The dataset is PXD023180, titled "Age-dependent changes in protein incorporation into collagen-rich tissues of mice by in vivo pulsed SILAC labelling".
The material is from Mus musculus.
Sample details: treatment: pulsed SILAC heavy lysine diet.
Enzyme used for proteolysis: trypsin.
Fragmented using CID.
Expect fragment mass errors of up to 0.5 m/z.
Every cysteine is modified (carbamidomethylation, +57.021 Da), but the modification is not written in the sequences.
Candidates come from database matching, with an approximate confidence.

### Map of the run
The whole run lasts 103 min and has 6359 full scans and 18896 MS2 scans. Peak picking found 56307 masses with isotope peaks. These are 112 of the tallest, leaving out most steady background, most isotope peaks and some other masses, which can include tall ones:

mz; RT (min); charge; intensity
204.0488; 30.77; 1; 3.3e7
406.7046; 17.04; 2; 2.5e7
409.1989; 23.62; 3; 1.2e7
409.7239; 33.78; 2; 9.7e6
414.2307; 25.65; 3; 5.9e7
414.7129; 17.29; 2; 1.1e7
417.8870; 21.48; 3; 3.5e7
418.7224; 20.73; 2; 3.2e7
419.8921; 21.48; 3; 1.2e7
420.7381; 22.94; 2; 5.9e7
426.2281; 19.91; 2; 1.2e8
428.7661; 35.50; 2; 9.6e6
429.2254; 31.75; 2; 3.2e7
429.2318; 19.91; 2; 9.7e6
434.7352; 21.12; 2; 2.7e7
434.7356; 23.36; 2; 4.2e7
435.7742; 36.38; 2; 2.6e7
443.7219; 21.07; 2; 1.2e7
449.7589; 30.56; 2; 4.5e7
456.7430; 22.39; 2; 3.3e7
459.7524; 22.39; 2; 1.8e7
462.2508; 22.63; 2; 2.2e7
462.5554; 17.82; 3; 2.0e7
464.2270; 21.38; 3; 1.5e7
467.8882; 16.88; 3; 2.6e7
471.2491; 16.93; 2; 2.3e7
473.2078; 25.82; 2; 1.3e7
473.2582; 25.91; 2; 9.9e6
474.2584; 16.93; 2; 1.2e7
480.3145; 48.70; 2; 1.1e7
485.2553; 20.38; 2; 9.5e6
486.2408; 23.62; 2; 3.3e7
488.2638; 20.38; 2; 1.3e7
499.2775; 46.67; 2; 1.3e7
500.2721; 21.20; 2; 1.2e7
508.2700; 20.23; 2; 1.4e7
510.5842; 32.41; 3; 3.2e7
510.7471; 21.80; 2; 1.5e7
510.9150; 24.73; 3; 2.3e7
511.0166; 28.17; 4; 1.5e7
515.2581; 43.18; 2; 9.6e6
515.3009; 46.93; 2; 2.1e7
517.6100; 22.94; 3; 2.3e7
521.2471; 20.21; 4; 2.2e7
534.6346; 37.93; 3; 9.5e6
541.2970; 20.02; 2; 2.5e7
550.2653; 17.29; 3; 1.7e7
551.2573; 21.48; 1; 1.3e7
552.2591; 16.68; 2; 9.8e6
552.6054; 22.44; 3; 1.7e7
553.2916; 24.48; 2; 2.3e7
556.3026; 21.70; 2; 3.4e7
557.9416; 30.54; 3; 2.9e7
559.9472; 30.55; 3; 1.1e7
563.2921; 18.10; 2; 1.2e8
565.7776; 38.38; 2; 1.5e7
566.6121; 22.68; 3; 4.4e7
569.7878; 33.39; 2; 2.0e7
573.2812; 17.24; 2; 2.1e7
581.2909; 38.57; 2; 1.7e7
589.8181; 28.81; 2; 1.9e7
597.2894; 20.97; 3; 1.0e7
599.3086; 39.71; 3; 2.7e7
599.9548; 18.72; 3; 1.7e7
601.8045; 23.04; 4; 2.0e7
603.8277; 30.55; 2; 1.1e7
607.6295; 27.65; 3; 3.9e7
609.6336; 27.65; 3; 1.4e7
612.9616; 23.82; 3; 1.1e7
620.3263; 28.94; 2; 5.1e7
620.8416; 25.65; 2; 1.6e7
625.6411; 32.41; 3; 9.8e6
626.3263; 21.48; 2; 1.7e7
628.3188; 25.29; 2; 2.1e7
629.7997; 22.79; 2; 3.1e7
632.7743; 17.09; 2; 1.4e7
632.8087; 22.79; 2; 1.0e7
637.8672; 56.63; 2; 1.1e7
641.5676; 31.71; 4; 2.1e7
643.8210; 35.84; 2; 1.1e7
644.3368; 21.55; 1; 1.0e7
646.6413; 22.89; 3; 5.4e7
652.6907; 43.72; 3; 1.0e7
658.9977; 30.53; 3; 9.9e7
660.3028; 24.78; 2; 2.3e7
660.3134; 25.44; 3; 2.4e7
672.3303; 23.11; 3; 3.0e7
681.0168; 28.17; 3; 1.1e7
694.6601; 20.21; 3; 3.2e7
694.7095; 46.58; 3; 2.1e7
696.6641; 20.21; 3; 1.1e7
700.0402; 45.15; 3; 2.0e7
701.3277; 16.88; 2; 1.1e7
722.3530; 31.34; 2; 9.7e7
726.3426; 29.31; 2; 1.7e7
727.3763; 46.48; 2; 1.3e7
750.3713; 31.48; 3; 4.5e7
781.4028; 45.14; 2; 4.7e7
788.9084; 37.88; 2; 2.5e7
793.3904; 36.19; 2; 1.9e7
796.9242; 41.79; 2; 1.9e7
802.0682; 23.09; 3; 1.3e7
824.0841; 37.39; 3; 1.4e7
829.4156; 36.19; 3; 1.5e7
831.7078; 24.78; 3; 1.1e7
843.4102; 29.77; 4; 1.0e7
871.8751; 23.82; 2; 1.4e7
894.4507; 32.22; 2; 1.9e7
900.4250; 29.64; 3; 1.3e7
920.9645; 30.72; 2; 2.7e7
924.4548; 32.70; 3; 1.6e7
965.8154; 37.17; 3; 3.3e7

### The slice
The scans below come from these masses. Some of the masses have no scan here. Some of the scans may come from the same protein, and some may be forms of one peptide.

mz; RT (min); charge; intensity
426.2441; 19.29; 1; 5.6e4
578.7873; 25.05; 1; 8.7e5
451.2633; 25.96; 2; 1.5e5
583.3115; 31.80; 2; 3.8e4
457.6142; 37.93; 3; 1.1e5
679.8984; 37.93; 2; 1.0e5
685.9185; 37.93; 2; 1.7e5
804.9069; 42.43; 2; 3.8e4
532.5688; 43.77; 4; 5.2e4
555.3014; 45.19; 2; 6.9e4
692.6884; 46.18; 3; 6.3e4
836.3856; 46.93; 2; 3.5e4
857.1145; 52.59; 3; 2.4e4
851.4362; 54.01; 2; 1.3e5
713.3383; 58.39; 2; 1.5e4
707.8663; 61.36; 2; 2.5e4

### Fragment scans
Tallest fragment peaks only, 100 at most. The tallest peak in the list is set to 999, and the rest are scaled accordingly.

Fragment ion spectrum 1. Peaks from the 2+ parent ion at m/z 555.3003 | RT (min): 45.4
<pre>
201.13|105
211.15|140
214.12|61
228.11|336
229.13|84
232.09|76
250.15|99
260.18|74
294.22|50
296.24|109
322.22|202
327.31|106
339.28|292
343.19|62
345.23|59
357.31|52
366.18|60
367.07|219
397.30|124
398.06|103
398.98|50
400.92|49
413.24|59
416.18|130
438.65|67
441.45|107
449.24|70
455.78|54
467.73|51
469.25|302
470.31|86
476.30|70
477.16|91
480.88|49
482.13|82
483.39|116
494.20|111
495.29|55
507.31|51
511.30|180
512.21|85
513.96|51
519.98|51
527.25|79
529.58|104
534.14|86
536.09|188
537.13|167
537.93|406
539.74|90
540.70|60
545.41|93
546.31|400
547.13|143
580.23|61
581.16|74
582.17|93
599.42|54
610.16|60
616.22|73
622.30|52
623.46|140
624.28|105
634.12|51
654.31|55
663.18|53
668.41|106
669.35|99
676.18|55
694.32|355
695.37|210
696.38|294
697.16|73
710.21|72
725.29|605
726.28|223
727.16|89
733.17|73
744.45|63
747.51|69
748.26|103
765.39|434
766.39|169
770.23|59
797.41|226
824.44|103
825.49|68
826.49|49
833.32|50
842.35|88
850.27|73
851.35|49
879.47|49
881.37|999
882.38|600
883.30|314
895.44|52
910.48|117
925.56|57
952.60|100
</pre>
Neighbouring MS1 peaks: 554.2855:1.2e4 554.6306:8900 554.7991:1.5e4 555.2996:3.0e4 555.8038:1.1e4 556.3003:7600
Proposed sequence: EVGVDVNFPK(+6)
Posterior probability: 99%
Protein: AHNAK nucleoprotein (Ahnak, E9Q616)
Ions assigned: 881.37 y8, 725.29 y6, 882.38 y8 iso1, 546.31 precursor-H2O^2, 726.28 y6 iso1, 367.07 b4-H2O, 511.30 y4, 211.15 b2-H2O, 397.30 y3, 494.20 y4-NH3, 441.45 y8^2, 201.13 a2, 824.44 y7, 250.15 y2, 842.35 b8-H2O, 482.13 b5-H2O, 232.09 y2-H2O, 581.16 b6-H2O, 825.49 y7 iso1, 610.16 y5, 599.42 b6

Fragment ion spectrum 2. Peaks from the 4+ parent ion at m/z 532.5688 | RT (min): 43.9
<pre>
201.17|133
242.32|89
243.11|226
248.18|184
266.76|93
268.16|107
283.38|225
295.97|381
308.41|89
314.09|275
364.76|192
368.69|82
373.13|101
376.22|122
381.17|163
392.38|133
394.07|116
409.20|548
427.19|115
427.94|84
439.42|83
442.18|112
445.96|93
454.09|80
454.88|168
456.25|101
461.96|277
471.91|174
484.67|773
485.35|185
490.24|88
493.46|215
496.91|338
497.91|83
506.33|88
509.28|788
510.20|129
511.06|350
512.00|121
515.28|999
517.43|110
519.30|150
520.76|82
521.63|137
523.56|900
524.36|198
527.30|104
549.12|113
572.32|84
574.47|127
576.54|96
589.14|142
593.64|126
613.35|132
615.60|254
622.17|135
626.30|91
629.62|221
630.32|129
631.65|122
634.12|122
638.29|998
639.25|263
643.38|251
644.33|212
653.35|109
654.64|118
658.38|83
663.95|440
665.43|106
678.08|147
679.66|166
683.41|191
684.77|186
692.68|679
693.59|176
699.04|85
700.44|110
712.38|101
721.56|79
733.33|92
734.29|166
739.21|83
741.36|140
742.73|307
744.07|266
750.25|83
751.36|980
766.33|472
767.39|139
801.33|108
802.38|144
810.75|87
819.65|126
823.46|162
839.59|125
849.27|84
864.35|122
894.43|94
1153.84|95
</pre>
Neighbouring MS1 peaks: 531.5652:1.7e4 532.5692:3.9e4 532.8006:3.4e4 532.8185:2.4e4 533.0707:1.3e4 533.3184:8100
Proposed sequence: LK(+6)GPQITGPSLEGDLGLK(+6)GTK(+6)
Posterior probability: 65%
Lower-ranked matches: anything else [35%]
Protein: AHNAK nucleoprotein (Ahnak, E9Q616), if the peptide is right
Ions assigned: 515.28 y10^2, 692.68 y14^2, 663.95 y13^2, 742.73 y15^2, 615.60 y12^2 or y6, 643.38 b6, 493.46 b10^2, 248.18 b2, 700.44 b14^2, 801.33 b8

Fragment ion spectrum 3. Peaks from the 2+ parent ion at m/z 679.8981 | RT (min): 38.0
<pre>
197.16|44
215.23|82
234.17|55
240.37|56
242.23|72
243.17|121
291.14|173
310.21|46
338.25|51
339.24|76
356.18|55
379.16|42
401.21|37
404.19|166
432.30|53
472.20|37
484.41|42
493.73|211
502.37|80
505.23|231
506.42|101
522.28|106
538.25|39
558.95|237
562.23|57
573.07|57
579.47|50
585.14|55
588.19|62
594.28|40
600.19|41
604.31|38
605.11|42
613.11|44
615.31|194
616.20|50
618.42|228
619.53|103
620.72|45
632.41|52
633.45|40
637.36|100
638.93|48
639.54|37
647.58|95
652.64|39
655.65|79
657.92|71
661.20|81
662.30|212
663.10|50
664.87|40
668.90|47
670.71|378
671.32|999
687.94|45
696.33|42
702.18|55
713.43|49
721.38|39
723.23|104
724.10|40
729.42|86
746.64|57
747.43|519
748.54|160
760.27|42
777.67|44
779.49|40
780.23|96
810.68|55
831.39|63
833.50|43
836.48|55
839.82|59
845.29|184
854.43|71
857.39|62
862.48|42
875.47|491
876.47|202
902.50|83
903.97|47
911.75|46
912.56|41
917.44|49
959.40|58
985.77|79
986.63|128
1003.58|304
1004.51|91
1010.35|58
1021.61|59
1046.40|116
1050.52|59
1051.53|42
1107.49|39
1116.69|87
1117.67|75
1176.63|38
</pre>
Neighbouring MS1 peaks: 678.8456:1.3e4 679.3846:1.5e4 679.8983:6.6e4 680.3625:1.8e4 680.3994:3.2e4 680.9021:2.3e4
Proposed sequence: ELIQKELTIGSK
Posterior probability: 99%
Protein: Protein S100-A6 (S100a6, P14069)
Ions assigned: 671.32 precursor-H2O^2, 747.43 y7, 875.47 y8, 1003.58 y9, 558.95 y10^2, 505.23 y5, 618.42 y6, 876.47 y8 iso1, 615.31 y11^2, 291.14 y3, 404.19 y4, 748.54 y7 iso1, 986.63 y9-NH3, 243.17 b2, 619.53 y6 iso1, 506.42 y5 iso1, 1004.51 y9 iso1, 1116.69 y10, 729.42 y7-H2O, 215.23 a2, 1117.67 y10 iso1, 854.43 b7, 1050.52 b9-H2O, 356.18 b3, 234.17 y2, 836.48 b7-H2O, 338.25 b3-H2O, 713.43 a6, 484.41 b4, 594.28 b5-H2O

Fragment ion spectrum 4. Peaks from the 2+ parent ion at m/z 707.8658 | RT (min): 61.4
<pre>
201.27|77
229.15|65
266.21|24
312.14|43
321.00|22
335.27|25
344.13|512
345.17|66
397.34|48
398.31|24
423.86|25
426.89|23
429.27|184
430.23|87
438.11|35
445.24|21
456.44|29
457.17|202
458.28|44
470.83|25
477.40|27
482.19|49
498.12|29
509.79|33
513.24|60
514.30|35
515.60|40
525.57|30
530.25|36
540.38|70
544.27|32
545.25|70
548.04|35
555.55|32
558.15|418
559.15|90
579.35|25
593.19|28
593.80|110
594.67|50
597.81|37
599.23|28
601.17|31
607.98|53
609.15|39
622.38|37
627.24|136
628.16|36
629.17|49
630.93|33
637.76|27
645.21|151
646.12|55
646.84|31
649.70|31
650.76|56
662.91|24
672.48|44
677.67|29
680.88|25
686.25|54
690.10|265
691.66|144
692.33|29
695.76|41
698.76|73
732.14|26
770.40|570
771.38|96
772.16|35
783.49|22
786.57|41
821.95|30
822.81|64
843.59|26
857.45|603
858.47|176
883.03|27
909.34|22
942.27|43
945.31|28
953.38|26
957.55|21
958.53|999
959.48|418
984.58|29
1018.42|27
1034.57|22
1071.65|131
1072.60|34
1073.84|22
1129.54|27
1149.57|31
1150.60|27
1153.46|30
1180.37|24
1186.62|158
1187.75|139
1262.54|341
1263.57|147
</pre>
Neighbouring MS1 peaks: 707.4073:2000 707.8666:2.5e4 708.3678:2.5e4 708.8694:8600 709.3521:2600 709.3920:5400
Proposed sequence: DIDITSPEFMIK(+6)
Posterior probability: 99%
Protein: AHNAK nucleoprotein (Ahnak, E9Q616)
Ions assigned: 958.53 y8, 857.45 y7, 770.40 y6, 344.13 b3, 558.15 b5, 959.48 y8 iso1, 1262.54 b11, 457.17 b4, 429.27 y7^2 or a4, 858.47 y7 iso1, 1186.62 y10, 645.21 b6, 1263.57 b11 iso1, 1187.75 y10 iso1, 627.24 b6-H2O, 1071.65 y9, 593.80 y10^2, 771.38 y6 iso1, 559.15 b5 iso1, 229.15 b2, 646.12 b6 iso1, 397.34 y3, 458.28 b4 iso1, 628.16 b6-H2O iso1, 530.25 a5, 1072.60 y9 iso1, 544.27 y4, 1149.57 b10, 1018.42 b9, 1150.60 b10 iso1, 266.21 y2

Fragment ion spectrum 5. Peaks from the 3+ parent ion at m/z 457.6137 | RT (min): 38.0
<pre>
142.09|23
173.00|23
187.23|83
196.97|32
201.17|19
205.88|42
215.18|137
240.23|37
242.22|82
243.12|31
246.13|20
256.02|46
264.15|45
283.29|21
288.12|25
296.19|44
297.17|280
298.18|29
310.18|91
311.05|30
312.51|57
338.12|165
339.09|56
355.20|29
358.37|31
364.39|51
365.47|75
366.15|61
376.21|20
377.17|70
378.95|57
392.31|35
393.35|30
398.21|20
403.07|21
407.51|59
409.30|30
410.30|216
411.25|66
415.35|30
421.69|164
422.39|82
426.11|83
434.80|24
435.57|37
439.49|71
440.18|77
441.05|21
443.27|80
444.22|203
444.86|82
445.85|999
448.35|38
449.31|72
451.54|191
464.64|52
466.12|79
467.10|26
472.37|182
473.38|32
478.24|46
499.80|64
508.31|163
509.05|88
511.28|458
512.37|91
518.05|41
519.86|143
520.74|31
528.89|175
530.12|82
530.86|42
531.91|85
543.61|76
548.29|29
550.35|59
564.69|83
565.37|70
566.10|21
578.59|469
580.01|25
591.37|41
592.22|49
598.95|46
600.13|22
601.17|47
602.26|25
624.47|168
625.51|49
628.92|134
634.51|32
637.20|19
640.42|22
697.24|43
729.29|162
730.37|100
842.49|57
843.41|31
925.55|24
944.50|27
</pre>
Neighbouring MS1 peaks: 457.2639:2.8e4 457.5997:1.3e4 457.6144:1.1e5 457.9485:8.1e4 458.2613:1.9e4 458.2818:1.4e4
Proposed sequence: ELIQK(+6)ELTIGSK(+6)
Posterior probability: 99%
Protein: Protein S100-A6 (S100a6, P14069)
Ions assigned: 511.28 y5, 297.17 y3, 410.30 y4, 444.22 y8^2, 472.37 b8-H2O^2, 528.89 b9-H2O^2, 624.47 y6, 338.12 b3-H2O, 421.69 b7-H2O^2, 508.31 y9^2, 215.18 a2, 512.37 y5 iso1, 310.18 b5^2, 564.69 y10^2, 411.25 y4 iso1, 625.51 y6 iso1, 240.23 y2

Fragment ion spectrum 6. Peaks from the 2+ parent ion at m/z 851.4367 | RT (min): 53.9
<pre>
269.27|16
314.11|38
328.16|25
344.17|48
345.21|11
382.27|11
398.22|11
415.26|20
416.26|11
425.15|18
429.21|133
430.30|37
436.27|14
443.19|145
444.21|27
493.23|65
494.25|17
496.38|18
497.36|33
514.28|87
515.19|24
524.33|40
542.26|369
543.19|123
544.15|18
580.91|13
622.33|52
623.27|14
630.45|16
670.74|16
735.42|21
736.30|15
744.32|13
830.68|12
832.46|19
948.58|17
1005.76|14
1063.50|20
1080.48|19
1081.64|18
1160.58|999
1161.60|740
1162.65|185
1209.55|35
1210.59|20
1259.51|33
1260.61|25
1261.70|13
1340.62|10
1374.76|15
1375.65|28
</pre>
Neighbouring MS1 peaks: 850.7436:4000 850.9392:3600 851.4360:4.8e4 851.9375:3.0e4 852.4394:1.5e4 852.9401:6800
Proposed sequence: VDIDVPDVNIEGPDAK(+6)
Posterior probability: 99%
Protein: AHNAK nucleoprotein (Ahnak, E9Q616)
Ions assigned: 1160.58 y11, 1161.60 y11 iso1, 542.26 b5, 443.19 b4, 543.19 b5 iso1, 514.28 a5, 493.23 y5, 622.33 y6, 524.33 b5-H2O, 1209.55 b11, 1259.51 y12, 444.21 b4 iso1, 1260.61 y12 iso1, 328.16 b3, 735.42 y7, 415.26 a4, 1210.59 b11 iso1, 494.25 y5 iso1, 623.27 y6 iso1, 436.27 y4

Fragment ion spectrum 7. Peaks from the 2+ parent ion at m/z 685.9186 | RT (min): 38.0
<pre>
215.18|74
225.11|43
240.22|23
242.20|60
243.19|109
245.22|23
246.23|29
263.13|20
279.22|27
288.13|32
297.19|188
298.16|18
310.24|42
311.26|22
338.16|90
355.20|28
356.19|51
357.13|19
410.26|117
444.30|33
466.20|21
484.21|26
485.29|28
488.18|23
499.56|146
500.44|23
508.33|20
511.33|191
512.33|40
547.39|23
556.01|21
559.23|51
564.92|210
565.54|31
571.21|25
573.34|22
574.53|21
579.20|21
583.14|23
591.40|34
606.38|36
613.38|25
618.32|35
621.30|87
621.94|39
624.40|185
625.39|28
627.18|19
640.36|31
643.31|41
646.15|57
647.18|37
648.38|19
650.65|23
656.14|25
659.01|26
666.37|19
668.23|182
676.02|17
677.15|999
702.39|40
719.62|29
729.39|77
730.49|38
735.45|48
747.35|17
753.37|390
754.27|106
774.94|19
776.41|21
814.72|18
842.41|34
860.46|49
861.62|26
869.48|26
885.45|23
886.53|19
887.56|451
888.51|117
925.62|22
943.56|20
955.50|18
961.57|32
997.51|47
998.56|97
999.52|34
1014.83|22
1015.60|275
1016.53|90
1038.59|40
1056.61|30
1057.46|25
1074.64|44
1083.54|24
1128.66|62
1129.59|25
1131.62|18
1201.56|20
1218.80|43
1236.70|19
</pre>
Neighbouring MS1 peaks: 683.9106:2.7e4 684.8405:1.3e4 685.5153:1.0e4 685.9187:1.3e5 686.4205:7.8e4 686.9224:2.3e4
The same neutral mass as scan 5, in a different charge state and at about the same time. Recurring here: that scan's y2, y3, y4, y5, y6, y8^2, y9^2 and y10^2.
Proposed sequence: ELIQK(+6)ELTIGSK(+6)
Posterior probability: 99%
Protein: Protein S100-A6 (S100a6, P14069)
Ions assigned: 677.15 precursor-H2O^2, 887.56 y8, 753.37 y7, 1015.60 y9, 564.92 y10^2, 511.33 y5, 297.19 y3, 624.40 y6, 499.56 y9-H2O^2, 410.26 y4, 888.51 y8 iso1, 243.19 b2, 754.27 y7 iso1, 998.56 y9-NH3, 1016.53 y9 iso1, 338.16 b3-H2O, 621.30 y11^2, 729.39 b6-H2O, 215.18 a2, 1128.66 y10, 356.19 b3, 860.46 b7, 735.45 y7-H2O, 997.51 y9-H2O, 1074.64 b9, 225.11 b2-H2O, 1218.80 b11, 512.33 y5 iso1, 606.38 y6-H2O, 618.32 b5, 999.52 y9-NH3 iso1, 842.41 b7-H2O, 444.30 y8^2, 961.57 b8, 1056.61 b9-H2O, 625.39 y6 iso1, 279.22 y3-H2O, 484.21 b4, 869.48 y8-H2O, 861.62 b7 iso1, 1057.46 b9-H2O iso1, 1129.59 y10 iso1, 240.22 y2, 466.20 b4-H2O, 508.33 y9^2, 943.56 b8-H2O

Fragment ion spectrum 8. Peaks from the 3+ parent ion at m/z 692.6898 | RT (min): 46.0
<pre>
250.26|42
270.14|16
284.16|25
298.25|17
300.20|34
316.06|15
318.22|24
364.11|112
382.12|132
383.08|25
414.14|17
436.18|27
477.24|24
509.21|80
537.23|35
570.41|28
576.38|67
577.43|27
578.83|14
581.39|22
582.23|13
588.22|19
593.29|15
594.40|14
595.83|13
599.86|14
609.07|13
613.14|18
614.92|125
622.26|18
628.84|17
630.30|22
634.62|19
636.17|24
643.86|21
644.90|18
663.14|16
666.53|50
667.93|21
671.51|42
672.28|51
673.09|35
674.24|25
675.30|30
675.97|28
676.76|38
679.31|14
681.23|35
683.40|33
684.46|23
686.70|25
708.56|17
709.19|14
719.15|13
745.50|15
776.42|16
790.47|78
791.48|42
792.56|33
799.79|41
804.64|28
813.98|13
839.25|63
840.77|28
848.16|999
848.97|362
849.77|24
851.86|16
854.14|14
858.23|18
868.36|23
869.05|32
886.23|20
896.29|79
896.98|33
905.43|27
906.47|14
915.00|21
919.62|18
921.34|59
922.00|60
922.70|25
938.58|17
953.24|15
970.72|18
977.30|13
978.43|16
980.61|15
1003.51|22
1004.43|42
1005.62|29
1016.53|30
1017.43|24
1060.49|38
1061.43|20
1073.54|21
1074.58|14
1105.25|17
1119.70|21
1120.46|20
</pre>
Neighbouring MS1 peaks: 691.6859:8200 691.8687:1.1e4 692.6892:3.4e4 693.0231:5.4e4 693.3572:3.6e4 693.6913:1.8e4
Proposed sequence: FSM(ox)PGFK(+6)GEGPEVDVNLPK(+6)
Posterior probability: 99%
Protein: AHNAK nucleoprotein (Ahnak, E9Q616)
Ions assigned: 848.16 y16^2, 382.12 b3, 614.92 y17^3, 364.11 b3-H2O, 509.21 y9^2, 790.47 y7, 576.38 y5, 250.26 y2, 791.48 y7 iso1, 1060.49 b10, 683.40 b6, 1016.53 y9, 577.43 y5 iso1, 383.08 b3 iso1, 1017.43 y9 iso1, 477.24 y4, 1003.51 b9, 630.30 y12^2, 1073.54 y10, 1061.43 b10 iso1, 1074.58 y10 iso1

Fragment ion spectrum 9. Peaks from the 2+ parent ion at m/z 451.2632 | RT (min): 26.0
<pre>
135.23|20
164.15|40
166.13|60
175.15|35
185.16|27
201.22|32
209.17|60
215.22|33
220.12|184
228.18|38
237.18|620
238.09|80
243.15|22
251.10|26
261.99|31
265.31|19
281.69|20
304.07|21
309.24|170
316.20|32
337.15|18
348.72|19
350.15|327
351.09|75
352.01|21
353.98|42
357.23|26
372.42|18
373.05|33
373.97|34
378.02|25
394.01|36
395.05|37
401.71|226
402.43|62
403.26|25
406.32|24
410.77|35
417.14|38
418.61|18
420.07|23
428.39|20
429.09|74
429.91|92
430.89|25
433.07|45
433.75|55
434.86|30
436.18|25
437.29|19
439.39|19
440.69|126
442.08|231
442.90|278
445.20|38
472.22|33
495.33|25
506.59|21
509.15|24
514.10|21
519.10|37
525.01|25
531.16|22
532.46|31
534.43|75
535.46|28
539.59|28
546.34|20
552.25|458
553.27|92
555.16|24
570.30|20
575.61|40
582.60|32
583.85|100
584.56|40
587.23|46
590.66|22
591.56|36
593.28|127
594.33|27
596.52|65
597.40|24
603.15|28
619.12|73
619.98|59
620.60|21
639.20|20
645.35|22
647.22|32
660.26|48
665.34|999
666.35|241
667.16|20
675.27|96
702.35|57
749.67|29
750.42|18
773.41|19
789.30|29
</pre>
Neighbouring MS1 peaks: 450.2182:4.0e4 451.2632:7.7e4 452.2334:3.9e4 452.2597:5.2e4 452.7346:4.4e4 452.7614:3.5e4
Proposed sequence: VHIGADGVK(+6)
Posterior probability: 99%
Protein: AHNAK nucleoprotein (Ahnak, E9Q616)
Ions assigned: 665.34 y7, 237.18 b2, 552.25 y6, 350.15 b3, 666.35 y7 iso1, 442.08 precursor-H2O^2, 401.71 y8^2, 220.12 b2-NH3, 309.24 y3, 593.28 b6, 553.27 y6 iso1, 351.09 b3 iso1, 209.17 a2, 594.33 b6 iso1, 495.33 y5

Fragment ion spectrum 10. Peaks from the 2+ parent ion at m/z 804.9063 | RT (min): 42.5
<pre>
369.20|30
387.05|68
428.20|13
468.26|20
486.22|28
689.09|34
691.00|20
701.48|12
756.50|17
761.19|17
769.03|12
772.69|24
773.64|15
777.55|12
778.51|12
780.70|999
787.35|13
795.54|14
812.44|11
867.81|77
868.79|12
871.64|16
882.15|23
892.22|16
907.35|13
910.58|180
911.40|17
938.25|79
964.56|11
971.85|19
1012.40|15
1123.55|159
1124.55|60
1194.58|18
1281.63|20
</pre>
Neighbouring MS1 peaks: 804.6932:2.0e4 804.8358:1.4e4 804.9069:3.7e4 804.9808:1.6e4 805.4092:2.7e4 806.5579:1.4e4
Proposed sequence: VEVSAPDVSIEGSEGK(+6)
Posterior probability: 90%
Protein: AHNAK nucleoprotein (Ahnak, E9Q616)
Ions assigned: 1123.55 y11, 1124.55 y11 iso1, 486.22 b5, 1281.63 y13

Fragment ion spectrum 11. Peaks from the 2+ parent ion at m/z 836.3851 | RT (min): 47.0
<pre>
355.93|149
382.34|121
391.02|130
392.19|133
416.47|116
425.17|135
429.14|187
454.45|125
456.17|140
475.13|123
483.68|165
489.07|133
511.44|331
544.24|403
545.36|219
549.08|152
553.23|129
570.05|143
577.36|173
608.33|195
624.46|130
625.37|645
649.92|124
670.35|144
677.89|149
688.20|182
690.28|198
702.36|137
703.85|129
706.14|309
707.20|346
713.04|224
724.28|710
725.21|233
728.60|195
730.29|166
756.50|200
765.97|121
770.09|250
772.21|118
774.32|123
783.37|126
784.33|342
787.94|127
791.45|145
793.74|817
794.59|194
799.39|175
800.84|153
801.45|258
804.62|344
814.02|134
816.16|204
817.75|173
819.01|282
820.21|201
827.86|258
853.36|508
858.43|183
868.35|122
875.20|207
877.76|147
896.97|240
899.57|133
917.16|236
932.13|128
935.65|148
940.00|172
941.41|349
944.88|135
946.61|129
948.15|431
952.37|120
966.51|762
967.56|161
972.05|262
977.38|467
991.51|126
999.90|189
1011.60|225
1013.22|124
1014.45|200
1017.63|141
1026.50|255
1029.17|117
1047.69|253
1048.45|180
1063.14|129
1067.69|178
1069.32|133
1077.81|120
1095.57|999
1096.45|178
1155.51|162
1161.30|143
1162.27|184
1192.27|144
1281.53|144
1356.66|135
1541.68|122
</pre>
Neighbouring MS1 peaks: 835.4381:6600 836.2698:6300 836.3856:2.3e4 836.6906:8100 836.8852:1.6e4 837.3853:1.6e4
Proposed sequence: MSGDWELEVNGTEAK(+6)
Posterior probability: 99%
Protein: Complement component 1 Q subcomponent-binding protein, mitochondrial (C1qbp, O35658)
Ions assigned: 1095.57 y10, 966.51 y9, 724.28 y7, 625.37 y6, 853.36 y8, 948.15 b8, 511.44 y5, 706.14 b6, 725.21 y7 iso1, 688.20 b6-H2O, 1096.45 y10 iso1, 577.36 b5, 967.56 y9 iso1, 549.08 a5, 1281.53 y11, 1161.30 b10, 391.02 b4

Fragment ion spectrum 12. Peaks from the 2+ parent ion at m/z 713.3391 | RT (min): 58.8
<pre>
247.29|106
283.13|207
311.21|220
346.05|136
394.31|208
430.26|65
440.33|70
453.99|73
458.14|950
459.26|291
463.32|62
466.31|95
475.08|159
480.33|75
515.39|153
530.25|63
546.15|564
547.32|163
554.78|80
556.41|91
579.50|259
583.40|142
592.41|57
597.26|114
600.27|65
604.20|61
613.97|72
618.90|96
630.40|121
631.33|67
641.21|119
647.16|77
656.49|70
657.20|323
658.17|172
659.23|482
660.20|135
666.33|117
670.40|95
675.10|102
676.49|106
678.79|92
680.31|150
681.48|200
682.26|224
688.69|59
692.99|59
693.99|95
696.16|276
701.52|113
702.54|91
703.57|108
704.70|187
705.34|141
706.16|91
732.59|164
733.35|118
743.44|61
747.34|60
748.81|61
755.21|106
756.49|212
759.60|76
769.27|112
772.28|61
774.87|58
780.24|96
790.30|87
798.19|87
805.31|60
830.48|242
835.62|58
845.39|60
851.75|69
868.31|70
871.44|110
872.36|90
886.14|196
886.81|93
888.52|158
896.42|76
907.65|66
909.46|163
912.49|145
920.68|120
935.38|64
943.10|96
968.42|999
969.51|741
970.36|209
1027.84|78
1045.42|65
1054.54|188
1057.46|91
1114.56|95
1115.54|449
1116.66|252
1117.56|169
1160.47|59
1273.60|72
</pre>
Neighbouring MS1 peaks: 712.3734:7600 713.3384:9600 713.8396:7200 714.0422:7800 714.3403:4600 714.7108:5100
Proposed sequence: M(ox)YFPDVEFDIK(+6)
Posterior probability: 99%
Protein: AHNAK nucleoprotein (Ahnak, E9Q616)
Ions assigned: 968.42 y8, 458.14 b3, 969.51 y8 iso1, 1115.54 y9, 657.20 y5, 459.26 b3 iso1, 1116.66 y9 iso1, 311.21 b2, 756.49 y6, 283.13 a2, 658.17 y5 iso1, 769.27 b6, 871.44 y7, 670.40 b5, 1273.60 b10, 440.33 b3-H2O, 430.26 a3, 1045.42 b8, 1160.47 b9

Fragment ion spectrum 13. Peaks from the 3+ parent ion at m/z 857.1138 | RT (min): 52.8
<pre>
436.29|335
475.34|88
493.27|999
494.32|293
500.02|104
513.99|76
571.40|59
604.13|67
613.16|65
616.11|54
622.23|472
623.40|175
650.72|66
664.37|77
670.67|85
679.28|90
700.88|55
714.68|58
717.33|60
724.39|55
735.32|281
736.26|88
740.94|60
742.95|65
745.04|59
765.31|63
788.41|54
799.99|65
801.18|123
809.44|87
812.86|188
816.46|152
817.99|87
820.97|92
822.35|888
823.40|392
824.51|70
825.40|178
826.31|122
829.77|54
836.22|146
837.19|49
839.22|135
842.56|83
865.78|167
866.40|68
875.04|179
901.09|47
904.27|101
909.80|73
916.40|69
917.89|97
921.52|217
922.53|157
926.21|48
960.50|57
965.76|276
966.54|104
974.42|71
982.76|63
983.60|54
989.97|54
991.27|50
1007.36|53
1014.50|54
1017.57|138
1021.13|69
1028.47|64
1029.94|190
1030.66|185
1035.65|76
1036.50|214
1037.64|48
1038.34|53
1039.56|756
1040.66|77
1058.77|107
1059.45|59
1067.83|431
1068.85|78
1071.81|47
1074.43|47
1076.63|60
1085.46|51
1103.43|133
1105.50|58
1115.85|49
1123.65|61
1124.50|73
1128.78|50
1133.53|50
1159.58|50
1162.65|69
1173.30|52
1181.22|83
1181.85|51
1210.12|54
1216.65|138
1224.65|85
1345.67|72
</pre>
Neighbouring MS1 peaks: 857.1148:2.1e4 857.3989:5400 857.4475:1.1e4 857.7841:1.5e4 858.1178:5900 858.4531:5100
Proposed sequence: ATIDVSGPK(+6)LDIETSDVSLEGPEGK(+6)
Posterior probability: 99%
Protein: AHNAK nucleoprotein (Ahnak, E9Q616)
Ions assigned: 493.27 y5, 822.35 y8, 622.23 y6, 1067.83 b21^2, 823.40 y8 iso1, 436.29 y4, 494.32 y5 iso1, 735.32 y7, 921.52 y9, 1036.50 y10, 825.40 b16^2, 623.40 y6 iso1, 922.53 y9 iso1, 1216.65 b12, 1103.43 b11, 917.89 b18^2, 736.26 y7 iso1, 1224.65 y12, 1035.65 y20^2, 1345.67 b13, 1123.65 y11, 717.33 y7-H2O, 1105.50 y11-H2O, 1037.64 y10 iso1

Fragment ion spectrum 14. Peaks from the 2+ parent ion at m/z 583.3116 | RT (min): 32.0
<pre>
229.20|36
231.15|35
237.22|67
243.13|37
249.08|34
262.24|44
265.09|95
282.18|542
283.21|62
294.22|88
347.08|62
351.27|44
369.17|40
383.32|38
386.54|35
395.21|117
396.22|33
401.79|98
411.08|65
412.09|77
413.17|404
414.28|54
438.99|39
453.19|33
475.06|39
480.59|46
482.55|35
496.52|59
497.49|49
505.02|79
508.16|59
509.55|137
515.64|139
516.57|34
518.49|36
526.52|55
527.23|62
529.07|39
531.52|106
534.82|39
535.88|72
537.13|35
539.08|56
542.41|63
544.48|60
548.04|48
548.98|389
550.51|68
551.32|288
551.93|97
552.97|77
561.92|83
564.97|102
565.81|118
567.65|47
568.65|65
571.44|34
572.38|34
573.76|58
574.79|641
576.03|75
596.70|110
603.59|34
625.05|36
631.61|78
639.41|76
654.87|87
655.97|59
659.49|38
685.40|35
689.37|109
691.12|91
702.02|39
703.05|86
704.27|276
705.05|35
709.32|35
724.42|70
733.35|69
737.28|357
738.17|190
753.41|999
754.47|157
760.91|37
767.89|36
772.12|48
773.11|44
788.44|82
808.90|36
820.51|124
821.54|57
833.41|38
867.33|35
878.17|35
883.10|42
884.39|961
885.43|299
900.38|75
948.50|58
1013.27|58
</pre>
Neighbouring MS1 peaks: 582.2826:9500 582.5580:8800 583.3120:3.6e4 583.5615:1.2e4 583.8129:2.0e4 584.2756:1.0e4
Proposed sequence: FK(+6)MPEM(ox)NIK(+6)
Posterior probability: 98%
Protein: AHNAK nucleoprotein (Ahnak, E9Q616)
Ions assigned: 753.41 y6, 884.39 y7, 282.18 b2, 413.17 b3, 885.43 y7 iso1, 754.47 y6 iso1, 395.21 b3-H2O, 265.09 b2-NH3, 900.38 b7, 527.23 y4, 414.28 b3 iso1

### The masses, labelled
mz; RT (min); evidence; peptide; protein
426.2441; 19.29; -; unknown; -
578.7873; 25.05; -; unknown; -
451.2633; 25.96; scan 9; VHIGADGVK(+6); Ahnak
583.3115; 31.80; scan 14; FK(+6)MPEM(ox)NIK(+6); Ahnak
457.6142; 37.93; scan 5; ELIQK(+6)ELTIGSK(+6); S100a6
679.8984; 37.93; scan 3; ELIQKELTIGSK; S100a6
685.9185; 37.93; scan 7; ELIQK(+6)ELTIGSK(+6); S100a6
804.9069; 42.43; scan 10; VEVSAPDVSIEGSEGK(+6); Ahnak
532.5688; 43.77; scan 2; LK(+6)GPQITGPSLEGDLGLK(+6)GTK(+6) (uncertain); Ahnak, if the peptide is right
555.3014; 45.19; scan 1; EVGVDVNFPK(+6); Ahnak
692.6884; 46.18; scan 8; FSM(ox)PGFK(+6)GEGPEVDVNLPK(+6); Ahnak
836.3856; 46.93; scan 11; MSGDWELEVNGTEAK(+6); C1qbp
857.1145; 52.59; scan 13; ATIDVSGPK(+6)LDIETSDVSLEGPEGK(+6); Ahnak
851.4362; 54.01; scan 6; VDIDVPDVNIEGPDAK(+6); Ahnak
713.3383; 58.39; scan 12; M(ox)YFPDVEFDIK(+6); Ahnak
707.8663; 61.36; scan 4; DIDITSPEFMIK(+6); Ahnak

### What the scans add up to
- Scans 1, 4, 6, 8, 9, 10, 12, 13 and 14: 9 peptides of AHNAK nucleoprotein (Ahnak, E9Q616). These scans cover residues 173-184, 784-799, 1152-1176, 1287-1302, 1308-1316, 2886-2904, 4868-4878, 5118-5126 and 5450-5459 of its 5656 residues. Scan 2 may belong here too.